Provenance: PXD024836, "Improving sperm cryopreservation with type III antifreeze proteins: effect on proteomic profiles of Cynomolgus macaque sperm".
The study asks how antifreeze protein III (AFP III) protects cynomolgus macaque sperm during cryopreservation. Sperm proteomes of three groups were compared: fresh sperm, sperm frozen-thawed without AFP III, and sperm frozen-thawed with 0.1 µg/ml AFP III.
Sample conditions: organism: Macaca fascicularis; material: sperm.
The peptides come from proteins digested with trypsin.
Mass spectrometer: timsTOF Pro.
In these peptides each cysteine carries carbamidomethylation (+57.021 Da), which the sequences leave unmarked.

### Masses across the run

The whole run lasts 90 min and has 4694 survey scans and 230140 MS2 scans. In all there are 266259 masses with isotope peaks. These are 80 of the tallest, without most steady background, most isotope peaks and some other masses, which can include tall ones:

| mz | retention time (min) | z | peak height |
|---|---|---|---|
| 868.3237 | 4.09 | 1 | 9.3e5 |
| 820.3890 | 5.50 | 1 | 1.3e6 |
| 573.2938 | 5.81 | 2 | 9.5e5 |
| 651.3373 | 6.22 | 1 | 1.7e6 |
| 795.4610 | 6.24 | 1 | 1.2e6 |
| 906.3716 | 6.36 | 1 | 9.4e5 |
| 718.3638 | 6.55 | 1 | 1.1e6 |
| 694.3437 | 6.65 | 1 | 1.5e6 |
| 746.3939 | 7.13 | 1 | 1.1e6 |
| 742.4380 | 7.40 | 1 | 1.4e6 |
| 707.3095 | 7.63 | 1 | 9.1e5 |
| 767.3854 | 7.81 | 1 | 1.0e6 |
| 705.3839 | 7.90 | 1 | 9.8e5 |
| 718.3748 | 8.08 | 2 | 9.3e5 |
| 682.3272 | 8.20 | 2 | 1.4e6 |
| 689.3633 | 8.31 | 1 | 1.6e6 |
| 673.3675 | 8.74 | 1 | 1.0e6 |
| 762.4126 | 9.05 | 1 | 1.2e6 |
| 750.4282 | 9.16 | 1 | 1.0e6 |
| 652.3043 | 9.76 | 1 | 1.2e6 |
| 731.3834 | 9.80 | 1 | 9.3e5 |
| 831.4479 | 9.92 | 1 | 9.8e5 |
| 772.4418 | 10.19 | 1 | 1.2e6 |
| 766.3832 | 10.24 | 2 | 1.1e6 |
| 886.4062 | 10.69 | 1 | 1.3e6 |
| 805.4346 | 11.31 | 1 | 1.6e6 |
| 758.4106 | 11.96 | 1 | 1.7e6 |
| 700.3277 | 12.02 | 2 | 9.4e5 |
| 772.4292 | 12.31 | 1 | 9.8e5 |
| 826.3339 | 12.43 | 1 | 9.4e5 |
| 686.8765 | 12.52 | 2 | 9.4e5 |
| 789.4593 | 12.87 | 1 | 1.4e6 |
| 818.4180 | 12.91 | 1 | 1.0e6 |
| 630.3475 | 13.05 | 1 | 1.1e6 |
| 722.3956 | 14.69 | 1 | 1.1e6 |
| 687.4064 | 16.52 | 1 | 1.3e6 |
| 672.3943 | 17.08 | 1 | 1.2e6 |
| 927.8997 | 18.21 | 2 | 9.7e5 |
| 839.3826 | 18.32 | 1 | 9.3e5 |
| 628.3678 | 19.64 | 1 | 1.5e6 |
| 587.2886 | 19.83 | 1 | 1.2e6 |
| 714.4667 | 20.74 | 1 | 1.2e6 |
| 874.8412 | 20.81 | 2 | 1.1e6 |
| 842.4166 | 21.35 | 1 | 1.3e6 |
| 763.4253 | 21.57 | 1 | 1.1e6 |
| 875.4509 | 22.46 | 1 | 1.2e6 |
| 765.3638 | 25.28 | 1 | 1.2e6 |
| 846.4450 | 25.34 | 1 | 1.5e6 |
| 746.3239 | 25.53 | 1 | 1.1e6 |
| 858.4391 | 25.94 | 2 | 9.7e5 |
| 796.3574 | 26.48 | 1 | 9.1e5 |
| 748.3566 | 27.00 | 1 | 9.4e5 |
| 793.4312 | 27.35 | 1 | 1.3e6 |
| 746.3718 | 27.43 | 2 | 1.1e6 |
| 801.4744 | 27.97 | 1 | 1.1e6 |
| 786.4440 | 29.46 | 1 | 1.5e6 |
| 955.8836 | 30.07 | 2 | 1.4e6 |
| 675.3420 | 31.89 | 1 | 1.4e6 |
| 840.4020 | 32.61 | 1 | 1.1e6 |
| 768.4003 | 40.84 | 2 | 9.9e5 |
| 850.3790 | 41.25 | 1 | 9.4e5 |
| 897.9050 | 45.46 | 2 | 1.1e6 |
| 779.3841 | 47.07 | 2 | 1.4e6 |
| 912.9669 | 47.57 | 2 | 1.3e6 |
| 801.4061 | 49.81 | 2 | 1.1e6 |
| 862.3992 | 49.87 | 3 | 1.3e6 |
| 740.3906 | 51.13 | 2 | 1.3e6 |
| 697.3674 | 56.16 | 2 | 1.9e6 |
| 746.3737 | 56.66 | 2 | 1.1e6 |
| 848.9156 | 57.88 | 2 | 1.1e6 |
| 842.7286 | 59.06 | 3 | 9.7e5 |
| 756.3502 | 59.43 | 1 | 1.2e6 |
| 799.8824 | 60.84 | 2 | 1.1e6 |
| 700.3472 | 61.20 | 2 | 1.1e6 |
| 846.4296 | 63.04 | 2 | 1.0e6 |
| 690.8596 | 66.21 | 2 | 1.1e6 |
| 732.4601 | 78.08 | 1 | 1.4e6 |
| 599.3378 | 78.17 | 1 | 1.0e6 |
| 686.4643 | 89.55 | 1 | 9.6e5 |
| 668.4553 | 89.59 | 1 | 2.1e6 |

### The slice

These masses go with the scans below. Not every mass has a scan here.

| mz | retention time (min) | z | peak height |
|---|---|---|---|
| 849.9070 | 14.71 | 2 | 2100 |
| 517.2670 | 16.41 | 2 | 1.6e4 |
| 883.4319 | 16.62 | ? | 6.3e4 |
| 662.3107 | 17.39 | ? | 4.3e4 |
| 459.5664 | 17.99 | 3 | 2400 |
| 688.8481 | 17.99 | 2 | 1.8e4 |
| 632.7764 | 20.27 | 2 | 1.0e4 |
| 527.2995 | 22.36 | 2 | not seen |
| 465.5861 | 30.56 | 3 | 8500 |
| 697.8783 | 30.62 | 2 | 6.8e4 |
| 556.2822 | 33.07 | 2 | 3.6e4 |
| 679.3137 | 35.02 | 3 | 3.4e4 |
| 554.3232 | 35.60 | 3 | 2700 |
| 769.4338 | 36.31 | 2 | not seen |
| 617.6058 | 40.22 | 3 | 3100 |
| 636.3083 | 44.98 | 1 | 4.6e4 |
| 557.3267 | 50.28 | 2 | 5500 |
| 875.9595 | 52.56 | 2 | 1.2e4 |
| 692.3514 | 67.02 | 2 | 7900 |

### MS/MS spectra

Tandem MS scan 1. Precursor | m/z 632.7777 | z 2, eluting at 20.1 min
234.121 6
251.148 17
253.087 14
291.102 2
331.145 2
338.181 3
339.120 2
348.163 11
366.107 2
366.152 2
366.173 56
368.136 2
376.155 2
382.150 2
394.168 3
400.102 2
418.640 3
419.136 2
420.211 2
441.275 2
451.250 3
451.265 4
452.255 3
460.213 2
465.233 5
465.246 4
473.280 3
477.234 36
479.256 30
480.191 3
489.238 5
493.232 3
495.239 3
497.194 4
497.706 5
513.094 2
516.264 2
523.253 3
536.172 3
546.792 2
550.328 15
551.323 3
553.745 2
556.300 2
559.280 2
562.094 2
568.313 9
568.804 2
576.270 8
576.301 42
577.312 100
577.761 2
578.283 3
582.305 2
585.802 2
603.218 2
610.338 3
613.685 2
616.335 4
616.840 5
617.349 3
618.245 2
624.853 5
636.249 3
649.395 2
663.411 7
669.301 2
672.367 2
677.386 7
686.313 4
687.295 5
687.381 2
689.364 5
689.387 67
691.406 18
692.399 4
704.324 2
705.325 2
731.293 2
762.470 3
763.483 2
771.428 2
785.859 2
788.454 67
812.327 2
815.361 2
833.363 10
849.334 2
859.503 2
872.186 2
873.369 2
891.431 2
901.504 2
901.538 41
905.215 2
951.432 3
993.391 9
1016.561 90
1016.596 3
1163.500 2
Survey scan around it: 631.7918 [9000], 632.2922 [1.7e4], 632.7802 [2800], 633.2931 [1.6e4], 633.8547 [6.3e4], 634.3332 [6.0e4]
Best match: TGICEQSLYGH, 0.90
Labelled peaks: 376.16: y3; 489.24: y4; 497.19: y8++; 553.75: y9++; 576.27: y5; 686.31: y6-H2O; 687.30: y6-NH3; 704.32: y6; 815.36: y7-H2O; 833.36: y7; 993.39: y8; 1163.50: y10

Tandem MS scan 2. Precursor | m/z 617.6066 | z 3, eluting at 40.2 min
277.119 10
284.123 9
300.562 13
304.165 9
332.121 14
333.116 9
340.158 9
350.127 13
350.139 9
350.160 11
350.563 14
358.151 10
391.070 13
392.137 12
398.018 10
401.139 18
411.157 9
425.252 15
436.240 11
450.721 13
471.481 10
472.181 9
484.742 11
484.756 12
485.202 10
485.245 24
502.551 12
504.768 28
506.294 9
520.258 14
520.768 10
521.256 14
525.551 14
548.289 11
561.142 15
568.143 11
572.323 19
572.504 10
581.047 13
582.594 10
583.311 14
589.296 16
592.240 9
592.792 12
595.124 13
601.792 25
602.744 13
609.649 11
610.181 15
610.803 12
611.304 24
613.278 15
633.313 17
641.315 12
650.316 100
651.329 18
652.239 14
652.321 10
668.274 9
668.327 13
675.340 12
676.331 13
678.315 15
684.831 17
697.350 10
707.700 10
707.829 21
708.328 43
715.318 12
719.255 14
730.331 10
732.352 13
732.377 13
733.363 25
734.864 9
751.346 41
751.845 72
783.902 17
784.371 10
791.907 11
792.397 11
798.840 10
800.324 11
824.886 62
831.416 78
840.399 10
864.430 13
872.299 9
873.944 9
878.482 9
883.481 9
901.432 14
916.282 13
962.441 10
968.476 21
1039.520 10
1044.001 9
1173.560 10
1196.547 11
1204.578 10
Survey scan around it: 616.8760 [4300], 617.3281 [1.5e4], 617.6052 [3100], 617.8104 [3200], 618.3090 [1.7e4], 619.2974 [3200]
Best match: DSFSDPYAHVCFLHR, 0.99
Labelled peaks: 332.12: b3-H2O; 350.13: b3; 425.25: y3; 484.74: y7++; 520.26: y8++; 572.32: y4; 601.79: y9++; 650.32: y10++; 707.83: y11++; 732.35: y5; 751.35: y12++; 751.85: y12++ 13C; 824.89: y13++; 831.42: y6; 968.48: y7; 1039.52: y8

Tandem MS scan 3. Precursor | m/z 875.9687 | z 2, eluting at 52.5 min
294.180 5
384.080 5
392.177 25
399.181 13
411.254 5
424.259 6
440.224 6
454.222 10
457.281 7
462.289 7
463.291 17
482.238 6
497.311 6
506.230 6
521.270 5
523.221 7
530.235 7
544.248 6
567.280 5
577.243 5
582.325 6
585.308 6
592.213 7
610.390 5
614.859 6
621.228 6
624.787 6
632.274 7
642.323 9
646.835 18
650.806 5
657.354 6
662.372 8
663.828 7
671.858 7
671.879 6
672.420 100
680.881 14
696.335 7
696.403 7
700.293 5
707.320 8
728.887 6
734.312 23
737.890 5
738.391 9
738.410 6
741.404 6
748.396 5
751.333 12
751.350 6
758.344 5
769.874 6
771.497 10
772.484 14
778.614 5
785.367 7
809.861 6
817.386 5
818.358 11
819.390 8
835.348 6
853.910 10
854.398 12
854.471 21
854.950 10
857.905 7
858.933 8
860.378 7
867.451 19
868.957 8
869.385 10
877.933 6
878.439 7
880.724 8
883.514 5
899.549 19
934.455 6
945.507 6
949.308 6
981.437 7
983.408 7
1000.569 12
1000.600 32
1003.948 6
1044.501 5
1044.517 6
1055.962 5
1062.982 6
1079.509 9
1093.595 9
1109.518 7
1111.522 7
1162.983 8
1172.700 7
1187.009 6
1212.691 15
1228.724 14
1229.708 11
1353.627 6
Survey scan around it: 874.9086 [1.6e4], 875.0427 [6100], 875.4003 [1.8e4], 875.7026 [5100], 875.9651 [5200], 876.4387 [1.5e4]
Best match: YLDMGK[Carbamyl]TQVPLTTLK, 0.90
Labelled peaks: 392.18: b3; 411.25: int(VPLT); 462.29: y4; 523.22: b4; 614.86: y11++; 671.88: y12-NH3++; 672.42: y6; 728.89: y13-H2O++; 734.31: b6-NH3; 737.89: y13++; 751.35: b6; 771.50: y7; 835.35: b7-NH3; 867.45: precursor-NH3++; 899.55: y8; 1000.60: y9; 1079.51: b9; 1228.72: y11

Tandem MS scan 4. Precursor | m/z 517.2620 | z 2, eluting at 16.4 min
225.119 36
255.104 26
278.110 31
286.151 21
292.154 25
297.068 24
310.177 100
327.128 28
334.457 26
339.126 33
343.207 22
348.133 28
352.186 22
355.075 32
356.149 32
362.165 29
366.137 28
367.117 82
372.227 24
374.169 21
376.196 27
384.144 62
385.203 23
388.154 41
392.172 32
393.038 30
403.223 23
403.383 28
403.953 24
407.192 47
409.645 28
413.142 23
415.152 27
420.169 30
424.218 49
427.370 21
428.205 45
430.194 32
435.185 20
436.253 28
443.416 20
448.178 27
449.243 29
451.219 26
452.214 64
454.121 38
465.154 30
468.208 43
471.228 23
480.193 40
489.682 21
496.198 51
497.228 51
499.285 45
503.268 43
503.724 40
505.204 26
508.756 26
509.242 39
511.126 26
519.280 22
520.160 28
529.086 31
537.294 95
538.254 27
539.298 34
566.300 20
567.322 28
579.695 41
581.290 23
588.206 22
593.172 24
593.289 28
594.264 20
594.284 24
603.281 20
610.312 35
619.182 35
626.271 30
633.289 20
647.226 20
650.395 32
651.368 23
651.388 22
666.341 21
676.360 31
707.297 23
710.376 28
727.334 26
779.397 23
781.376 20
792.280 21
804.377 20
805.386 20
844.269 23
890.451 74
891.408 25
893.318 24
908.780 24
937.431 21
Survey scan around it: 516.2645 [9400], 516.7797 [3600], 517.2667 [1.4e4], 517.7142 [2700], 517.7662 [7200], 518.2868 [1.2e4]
Best match: GS[Dehydrated]QELLNYK, 0.85; or GSQE[Dehydrated]LLNYK, 0.05
Labelled peaks under the best match: 255.10: b3; 310.18: y2; 327.13: int(S[Dehydrated]QE); 356.15: a4; 366.14: b4-H2O; 367.12: b4-NH3; 384.14: b4; 407.19: y3-NH3; 424.22: y3; 497.23: b5; 508.76: precursor-NH3++; 537.29: y4; 593.29: b6-NH3; 610.31: b6; 650.40: y5; 890.45: y7-NH3

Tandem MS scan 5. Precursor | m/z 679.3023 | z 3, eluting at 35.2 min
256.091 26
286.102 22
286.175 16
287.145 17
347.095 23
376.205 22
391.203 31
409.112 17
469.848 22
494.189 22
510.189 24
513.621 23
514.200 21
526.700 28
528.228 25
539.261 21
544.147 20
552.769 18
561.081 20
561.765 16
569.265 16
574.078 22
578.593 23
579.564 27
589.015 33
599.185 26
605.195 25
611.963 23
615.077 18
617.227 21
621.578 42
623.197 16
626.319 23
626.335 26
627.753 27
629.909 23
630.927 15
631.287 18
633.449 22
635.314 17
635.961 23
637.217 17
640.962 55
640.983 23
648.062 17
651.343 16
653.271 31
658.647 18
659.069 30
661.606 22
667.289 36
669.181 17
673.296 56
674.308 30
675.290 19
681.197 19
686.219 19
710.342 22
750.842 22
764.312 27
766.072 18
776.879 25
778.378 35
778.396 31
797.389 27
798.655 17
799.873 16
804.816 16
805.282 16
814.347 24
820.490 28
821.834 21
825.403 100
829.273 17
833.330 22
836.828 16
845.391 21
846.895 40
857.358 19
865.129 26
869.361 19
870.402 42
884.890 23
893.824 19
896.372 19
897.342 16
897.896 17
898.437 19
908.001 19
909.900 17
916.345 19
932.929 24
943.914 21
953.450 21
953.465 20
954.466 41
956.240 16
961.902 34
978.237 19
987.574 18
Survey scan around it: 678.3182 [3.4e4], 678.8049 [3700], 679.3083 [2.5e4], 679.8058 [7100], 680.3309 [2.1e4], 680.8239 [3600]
Best match: DCAHDSTKPAQSSLYEAR, 0.70
Labelled peaks: 552.77: y10-NH3++; 599.19: b5; 640.96: y17+++; 651.34: y5; 673.30: precursor-H2O+++; 686.22: b6; 776.88: y14++; 825.40: y7; 897.34: b8-H2O; 953.47: y8

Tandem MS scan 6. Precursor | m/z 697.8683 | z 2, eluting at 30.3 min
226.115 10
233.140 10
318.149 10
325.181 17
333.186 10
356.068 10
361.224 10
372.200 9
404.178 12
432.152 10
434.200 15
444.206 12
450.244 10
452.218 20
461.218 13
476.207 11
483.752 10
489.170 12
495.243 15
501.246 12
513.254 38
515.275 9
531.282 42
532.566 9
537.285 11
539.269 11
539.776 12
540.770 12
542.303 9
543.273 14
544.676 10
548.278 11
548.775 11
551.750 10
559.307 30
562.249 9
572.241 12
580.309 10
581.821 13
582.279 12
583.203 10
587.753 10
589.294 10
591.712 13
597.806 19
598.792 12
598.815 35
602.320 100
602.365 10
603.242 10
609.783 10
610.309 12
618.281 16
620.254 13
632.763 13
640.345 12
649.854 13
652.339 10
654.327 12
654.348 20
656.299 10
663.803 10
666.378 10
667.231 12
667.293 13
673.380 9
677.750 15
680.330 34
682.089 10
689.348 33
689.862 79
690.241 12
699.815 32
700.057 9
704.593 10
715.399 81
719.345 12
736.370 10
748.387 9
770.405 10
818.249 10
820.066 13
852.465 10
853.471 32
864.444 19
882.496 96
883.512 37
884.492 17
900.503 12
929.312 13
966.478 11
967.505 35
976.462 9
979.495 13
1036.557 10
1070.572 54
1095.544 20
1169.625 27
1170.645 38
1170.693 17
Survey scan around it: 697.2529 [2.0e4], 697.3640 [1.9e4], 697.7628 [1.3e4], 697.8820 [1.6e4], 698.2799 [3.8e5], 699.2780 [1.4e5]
Best match: SLVENHLAGLEGR, 0.99
Labelled peaks: 483.75: y9++; 515.28: a5; 531.28: y5; 539.27: y10-H2O++; 543.27: b5; 548.28: y10++; 548.78: y10++ 13C; 589.29: y11-NH3++; 597.81: y11++; 602.32: y6; 652.34: a6; 654.35: y12++; 680.33: b6; 689.35: precursor-NH3++; 715.40: y7; 852.47: y8; 864.44: b8; 1095.54: y10

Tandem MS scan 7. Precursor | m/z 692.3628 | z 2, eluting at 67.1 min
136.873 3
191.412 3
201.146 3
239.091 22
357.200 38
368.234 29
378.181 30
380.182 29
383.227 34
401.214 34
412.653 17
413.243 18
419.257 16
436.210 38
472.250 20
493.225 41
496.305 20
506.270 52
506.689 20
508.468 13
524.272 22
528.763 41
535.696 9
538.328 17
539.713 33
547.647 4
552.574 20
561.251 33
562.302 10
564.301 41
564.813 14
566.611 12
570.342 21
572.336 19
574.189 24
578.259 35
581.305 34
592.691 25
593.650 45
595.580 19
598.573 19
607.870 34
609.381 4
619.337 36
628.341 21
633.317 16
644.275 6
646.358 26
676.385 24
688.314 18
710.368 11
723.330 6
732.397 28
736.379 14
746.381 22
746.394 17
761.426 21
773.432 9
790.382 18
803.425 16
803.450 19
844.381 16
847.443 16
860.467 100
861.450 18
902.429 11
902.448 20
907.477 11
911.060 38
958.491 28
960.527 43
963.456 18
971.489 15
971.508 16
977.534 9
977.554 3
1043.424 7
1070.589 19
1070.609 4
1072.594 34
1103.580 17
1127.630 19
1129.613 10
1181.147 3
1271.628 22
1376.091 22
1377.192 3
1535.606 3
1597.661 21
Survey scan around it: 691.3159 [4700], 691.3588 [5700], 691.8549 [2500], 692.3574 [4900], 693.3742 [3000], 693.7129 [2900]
Best match: GAQGPLGAGIALACK, 0.99
Labelled peaks: 378.18: y3; 506.27: b6-H2O; 562.30: y5; 581.31: b7; 628.34: y13++; 732.40: y7; 803.45: y8; 860.47: y9; 1070.61: y11; 1127.63: y12

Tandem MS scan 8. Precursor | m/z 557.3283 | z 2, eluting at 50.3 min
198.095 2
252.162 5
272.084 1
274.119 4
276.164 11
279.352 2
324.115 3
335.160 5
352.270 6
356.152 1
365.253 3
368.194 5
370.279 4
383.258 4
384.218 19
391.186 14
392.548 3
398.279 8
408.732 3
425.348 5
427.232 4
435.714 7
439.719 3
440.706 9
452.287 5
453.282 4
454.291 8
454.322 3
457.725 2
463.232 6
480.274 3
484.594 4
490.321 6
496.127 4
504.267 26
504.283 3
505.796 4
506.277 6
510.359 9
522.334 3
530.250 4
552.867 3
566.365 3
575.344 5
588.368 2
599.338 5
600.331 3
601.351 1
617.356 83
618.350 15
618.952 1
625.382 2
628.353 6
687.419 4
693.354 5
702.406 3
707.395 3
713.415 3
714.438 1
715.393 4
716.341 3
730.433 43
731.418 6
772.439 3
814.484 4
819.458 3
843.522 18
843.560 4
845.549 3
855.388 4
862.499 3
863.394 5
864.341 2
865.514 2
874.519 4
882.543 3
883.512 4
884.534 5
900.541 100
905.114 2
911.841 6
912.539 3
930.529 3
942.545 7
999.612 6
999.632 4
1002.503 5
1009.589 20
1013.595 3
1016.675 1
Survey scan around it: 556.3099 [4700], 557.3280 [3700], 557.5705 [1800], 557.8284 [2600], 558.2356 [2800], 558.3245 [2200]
Best match: NVGLLLIDTR, 0.99
Labelled peaks: 276.16: y2; 384.22: b4; 391.19: y3; 480.27: b5-NH3; 504.27: y4; 600.33: y5-NH3; 617.36: y5; 713.42: y6-NH3; 730.43: y6; 843.52: y7; 883.51: y8-NH3; 900.54: y8; 999.61: y9

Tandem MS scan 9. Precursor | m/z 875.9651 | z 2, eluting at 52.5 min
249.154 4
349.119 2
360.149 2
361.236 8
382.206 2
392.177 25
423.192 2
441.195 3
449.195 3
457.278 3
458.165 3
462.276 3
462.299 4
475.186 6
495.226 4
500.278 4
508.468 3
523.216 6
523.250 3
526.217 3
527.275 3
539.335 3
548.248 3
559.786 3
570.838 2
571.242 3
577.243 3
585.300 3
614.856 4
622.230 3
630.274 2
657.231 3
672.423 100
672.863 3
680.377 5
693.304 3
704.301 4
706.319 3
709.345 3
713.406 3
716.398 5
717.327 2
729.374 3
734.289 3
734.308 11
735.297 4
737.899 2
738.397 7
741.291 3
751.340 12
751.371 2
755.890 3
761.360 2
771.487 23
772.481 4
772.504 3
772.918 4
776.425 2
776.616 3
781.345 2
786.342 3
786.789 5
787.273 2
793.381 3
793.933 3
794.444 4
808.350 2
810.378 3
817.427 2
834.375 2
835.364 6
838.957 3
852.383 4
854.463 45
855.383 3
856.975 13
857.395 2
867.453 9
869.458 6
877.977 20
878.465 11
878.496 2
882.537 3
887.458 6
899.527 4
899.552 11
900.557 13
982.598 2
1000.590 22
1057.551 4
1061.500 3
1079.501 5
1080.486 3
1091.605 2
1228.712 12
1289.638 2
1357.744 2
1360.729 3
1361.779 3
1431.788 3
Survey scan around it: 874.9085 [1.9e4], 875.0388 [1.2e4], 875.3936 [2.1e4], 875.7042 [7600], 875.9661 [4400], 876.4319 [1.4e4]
Same precursor as scan 3 and at about the same time. Shared peaks include scan 3's b9, y6, y7, y8, y9, y11, y11++ and y13++.
Best match: YLDMGK[Carbamyl]TQVPLTTLK, 0.90
Labelled peaks: 249.15: a2; 361.24: y3; 392.18: b3; 500.28: int(K[Carbamyl]TQV); 523.22: b4; 614.86: y11++; 672.42: y6; 680.38: y12++; 729.37: y13-NH3++; 734.31: b6-NH3; 737.90: y13++; 751.34: b6; 771.49: y7; 794.44: y14++; 834.38: b7-H2O; 835.36: b7-NH3; 852.38: b7; 867.45: precursor-NH3++; 899.55: y8; 982.60: y9-H2O; 1000.59: y9; 1061.50: b9-H2O; 1079.50: b9; 1228.71: y11; 1289.64: b11

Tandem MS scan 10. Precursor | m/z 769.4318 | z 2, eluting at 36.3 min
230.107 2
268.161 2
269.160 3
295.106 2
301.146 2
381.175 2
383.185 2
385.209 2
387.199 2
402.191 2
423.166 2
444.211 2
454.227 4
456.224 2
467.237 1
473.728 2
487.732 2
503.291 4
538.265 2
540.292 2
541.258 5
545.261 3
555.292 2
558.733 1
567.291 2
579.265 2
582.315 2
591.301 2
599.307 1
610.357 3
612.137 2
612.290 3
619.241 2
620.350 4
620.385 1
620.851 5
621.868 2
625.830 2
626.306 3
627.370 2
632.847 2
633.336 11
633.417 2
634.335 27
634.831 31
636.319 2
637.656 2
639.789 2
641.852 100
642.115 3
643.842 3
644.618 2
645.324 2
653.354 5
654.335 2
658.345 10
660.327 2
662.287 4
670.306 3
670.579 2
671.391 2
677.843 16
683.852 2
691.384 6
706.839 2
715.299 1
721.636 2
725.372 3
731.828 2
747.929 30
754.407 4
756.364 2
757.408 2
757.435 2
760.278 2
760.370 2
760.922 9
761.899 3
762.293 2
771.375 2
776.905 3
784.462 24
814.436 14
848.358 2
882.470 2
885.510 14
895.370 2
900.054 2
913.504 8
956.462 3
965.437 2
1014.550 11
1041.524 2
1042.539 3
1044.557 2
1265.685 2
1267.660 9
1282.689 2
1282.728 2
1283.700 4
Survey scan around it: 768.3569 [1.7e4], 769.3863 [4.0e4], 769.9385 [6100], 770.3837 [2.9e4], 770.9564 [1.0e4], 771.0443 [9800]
Best match: VGVPK[Carbamyl]ETPALTINR, 0.40
Labelled peaks: 385.21: y3-NH3; 503.29: y4; 632.85: y11-H2O++; 633.34: y11-NH3++; 636.32: b6-NH3; 641.85: y11++; 653.35: b6; 691.38: y12++; 754.41: b7; 760.92: precursor-NH3++; 784.46: y7; 885.51: y8; 1014.55: y9; 1265.69: y11-NH3; 1282.73: y11

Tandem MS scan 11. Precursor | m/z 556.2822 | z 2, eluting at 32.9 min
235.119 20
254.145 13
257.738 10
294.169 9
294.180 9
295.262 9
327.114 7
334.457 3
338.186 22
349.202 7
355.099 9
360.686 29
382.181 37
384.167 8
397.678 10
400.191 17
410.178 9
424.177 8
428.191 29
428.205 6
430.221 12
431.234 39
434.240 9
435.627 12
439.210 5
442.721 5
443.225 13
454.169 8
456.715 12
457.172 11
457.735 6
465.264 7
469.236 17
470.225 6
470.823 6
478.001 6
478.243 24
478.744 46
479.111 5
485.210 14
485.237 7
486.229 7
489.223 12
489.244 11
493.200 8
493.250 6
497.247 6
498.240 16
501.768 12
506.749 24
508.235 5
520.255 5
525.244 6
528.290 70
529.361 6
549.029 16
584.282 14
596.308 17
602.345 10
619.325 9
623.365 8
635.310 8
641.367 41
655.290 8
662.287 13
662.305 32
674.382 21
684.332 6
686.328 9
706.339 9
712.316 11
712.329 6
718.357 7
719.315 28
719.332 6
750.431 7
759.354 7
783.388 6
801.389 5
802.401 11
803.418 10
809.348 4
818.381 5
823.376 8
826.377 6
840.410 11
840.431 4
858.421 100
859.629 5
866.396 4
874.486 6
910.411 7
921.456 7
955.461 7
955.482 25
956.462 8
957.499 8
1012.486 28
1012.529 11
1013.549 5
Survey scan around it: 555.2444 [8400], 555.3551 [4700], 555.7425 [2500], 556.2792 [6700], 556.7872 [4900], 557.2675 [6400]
Best match: VGPGCLPHFK, 0.99
Labelled peaks: 254.15: b3; 294.18: y2; 382.18: int(PHF); 428.19: int(PGCL); 431.23: y3; 478.24: y8++; 498.24: y9-NH3++; 506.75: y9++; 525.24: int(PGCLP); 528.29: y4; 584.28: b6; 641.37: y5; 662.31: int(PGCLPH); 801.39: y6; 818.38: b8; 858.42: y7; 955.48: y8; 1012.49: y9

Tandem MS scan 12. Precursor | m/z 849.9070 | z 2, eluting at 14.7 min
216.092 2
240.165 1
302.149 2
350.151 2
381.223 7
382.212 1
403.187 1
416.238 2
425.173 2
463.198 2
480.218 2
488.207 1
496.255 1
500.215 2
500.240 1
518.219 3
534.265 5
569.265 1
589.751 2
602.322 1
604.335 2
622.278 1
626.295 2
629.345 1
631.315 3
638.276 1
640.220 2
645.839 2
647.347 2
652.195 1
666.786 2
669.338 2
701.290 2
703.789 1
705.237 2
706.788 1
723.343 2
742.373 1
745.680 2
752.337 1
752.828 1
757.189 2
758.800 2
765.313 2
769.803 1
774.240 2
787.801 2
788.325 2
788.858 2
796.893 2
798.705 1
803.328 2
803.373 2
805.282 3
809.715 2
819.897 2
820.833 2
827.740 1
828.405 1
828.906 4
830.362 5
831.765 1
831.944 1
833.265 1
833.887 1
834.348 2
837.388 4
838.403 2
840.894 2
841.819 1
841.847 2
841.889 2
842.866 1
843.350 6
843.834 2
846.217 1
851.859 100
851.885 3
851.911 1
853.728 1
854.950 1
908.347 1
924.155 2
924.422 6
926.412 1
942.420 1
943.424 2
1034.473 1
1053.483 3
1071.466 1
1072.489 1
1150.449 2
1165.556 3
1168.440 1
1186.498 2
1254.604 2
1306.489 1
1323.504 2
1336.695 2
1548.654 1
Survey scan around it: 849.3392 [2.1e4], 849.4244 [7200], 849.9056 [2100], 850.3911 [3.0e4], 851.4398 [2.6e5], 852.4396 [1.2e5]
Best match: NTFK[Carbamyl]LQSGTEQTSSK, 0.35
Labelled peaks: 534.27: b4; 629.35: b5-H2O; 647.35: b5; 742.37: y13++; 837.39: y8; 840.89: precursor-H2O++; 924.42: y9; 1034.47: y10-H2O; 1165.56: y11

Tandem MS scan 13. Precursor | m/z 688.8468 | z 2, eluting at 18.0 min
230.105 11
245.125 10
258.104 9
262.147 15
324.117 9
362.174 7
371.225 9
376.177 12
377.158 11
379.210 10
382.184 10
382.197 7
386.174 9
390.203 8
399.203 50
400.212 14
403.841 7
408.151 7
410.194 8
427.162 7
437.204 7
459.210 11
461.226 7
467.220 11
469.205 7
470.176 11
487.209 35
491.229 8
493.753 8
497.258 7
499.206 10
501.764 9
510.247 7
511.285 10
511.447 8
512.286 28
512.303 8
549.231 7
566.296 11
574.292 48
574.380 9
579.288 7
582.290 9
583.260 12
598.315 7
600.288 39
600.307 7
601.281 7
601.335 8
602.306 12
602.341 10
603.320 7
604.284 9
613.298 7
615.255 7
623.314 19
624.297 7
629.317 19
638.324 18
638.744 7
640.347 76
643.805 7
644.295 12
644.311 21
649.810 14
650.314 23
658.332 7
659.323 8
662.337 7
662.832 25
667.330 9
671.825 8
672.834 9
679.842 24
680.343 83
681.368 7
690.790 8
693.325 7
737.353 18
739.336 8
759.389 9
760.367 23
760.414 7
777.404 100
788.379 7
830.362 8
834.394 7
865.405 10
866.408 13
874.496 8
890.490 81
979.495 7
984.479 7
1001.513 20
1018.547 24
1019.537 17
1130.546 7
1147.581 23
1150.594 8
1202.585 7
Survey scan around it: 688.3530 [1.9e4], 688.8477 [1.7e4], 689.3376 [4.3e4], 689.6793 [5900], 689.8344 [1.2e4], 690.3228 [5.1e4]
Best match: TQEQLHQLHSR, 0.99
Labelled peaks: 245.13: y2-NH3; 258.10: int(QE); 262.15: y2; 382.18: y3-NH3; 399.20: y3; 469.21: b4-H2O; 470.18: b4-NH3; 487.21: b4; 512.29: y4; 574.29: y9++; 582.29: b5-H2O; 583.26: b5-NH3; 600.31: b5; 623.31: y5-NH3; 629.32: y10-H2O++; 638.32: y10++; 640.35: y5; 679.84: precursor-H2O++; 680.34: precursor-NH3++; 737.35: b6; 759.39: y6-H2O; 760.37: y6-NH3; 777.40: y6; 865.41: b7; 890.49: y7; 1001.51: y8-NH3; 1018.55: y8; 1130.55: y9-NH3; 1147.58: y9; 1202.59: b10

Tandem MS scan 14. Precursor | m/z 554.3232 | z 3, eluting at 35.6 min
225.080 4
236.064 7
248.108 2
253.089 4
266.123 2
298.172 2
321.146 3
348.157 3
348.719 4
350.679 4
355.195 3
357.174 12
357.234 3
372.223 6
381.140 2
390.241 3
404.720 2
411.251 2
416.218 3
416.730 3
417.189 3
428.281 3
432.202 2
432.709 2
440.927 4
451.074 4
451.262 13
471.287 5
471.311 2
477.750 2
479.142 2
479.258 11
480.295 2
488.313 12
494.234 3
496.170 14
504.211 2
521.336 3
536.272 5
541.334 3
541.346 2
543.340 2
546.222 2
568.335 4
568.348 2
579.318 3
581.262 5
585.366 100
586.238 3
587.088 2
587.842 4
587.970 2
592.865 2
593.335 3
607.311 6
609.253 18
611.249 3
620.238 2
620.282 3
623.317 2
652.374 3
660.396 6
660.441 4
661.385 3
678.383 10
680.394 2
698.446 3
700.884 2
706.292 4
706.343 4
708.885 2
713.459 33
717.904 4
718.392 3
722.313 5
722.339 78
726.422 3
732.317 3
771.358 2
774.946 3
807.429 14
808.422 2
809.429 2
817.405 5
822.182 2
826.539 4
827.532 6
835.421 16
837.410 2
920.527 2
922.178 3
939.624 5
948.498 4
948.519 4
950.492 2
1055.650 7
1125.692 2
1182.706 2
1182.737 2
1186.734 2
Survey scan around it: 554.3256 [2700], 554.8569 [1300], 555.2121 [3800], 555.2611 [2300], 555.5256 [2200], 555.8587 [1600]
Best match: LIDHGADILKPVTLR, 0.99
Labelled peaks: 253.09: int(DH); 266.12: int(HGA); 298.17: int(PVT); 348.72: y6-NH3++; 357.17: int(GADI); 357.23: y6++; 372.22: y3-NH3; 451.26: a4; 471.29: y4-NH3; 479.26: b4; 488.31: y4; 536.27: b5; 568.35: y5-NH3; 579.32: a6; 585.37: y5; 607.31: b6; 660.40: y12++; 678.38: b13-H2O++; 708.89: y13-H2O++; 713.46: y6; 717.90: y13++; 722.34: b7; 807.43: a8; 817.41: b8-H2O; 826.54: y7; 835.42: b8; 939.62: y8; 948.52: b9; 1125.69: y10; 1182.71: y11

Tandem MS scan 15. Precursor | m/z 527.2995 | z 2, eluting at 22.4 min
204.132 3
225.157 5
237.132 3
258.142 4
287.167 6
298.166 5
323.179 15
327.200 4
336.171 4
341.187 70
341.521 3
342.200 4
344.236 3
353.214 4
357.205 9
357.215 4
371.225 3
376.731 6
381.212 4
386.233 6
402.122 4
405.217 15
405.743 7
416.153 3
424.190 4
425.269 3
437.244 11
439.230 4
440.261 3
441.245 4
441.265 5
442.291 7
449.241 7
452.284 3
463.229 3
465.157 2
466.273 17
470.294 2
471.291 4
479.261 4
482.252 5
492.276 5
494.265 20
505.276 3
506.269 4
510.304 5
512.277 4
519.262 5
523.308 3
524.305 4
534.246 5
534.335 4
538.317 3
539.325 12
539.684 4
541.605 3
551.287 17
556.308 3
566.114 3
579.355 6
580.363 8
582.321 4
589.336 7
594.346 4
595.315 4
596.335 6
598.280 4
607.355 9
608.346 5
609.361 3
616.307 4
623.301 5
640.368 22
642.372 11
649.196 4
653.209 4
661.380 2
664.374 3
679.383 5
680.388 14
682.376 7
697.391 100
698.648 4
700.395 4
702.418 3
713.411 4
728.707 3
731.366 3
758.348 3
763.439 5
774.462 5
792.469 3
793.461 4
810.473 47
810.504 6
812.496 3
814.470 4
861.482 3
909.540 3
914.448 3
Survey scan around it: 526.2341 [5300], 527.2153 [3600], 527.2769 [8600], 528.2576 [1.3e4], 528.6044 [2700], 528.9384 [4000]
Best match: SGVLGTVVHGK, 0.99
Labelled peaks: 204.13: y2; 258.14: int(GTV); 323.18: y3-H2O; 327.20: int(GVLG); 341.19: y3; 357.22: b4; 371.23: int(VLGT); 405.74: y8++; 437.24: int(TVVH); 440.26: y4; 539.33: y5; 596.34: b7-H2O; 640.37: y6; 679.38: y7-H2O; 697.39: y7; 713.41: b8; 792.47: y8-H2O; 793.46: y8-NH3; 810.47: y8; 909.54: y9

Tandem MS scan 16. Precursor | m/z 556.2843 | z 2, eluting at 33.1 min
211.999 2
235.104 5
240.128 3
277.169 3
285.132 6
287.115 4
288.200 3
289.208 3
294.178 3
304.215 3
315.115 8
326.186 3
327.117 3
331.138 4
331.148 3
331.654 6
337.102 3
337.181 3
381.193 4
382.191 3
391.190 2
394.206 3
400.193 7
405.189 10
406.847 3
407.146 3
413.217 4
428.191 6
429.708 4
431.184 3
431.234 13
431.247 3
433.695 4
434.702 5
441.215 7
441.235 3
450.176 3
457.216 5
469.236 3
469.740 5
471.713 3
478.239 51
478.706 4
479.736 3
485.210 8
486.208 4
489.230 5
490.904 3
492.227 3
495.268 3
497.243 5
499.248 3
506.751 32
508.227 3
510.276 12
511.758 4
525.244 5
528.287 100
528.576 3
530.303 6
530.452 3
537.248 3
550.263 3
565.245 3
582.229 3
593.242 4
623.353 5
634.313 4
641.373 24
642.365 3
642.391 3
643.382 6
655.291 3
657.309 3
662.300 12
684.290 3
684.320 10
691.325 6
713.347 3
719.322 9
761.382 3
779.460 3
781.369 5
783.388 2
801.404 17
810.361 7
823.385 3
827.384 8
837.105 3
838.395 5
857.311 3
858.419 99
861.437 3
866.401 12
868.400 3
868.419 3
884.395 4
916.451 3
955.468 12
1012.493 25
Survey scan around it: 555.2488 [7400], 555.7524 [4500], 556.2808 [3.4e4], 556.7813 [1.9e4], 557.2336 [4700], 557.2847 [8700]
The same precursor as scan 11 and at about the same time. Shared peaks include scan 11's y4, y5, y6, y7, y8, y8++, y9 and y9++.
Best match: VGPGCLPHFK, 0.99
Labelled peaks: 285.13: int(HF); 294.18: y2; 331.14: int(GCL); 428.19: int(PGCL); 429.71: y7++; 431.23: y3; 478.24: y8++; 495.27: int(LPHF); 506.75: y9++; 508.23: int(CLPH); 510.28: y4-H2O; 525.24: int(PGCLP); 528.29: y4; 641.37: y5; 662.30: int(PGCLPH); 801.40: y6; 858.42: y7; 955.47: y8; 1012.49: y9

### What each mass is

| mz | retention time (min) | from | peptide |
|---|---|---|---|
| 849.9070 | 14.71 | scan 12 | NTFK[Carbamyl]LQSGTEQTSSK (only a guess) |
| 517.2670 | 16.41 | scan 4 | GS[Dehydrated]QELLNYK (site uncertain) |
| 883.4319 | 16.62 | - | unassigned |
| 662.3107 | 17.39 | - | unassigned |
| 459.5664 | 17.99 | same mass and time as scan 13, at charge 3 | TQEQLHQLHSR |
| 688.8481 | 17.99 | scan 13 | TQEQLHQLHSR |
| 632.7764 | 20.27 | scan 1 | TGICEQSLYGH |
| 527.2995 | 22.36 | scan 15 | SGVLGTVVHGK |
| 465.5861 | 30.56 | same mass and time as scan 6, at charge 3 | SLVENHLAGLEGR |
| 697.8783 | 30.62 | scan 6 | SLVENHLAGLEGR |
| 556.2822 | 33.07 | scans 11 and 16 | VGPGCLPHFK |
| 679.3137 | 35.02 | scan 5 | DCAHDSTKPAQSSLYEAR (uncertain) |
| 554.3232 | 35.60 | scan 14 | LIDHGADILKPVTLR |
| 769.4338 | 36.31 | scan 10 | VGVPK[Carbamyl]ETPALTINR (only a guess) |
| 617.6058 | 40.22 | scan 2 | DSFSDPYAHVCFLHR |
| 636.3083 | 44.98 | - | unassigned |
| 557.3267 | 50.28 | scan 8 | NVGLLLIDTR |
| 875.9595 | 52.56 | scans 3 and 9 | YLDMGK[Carbamyl]TQVPLTTLK |
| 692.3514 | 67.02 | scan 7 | GAQGPLGAGIALACK |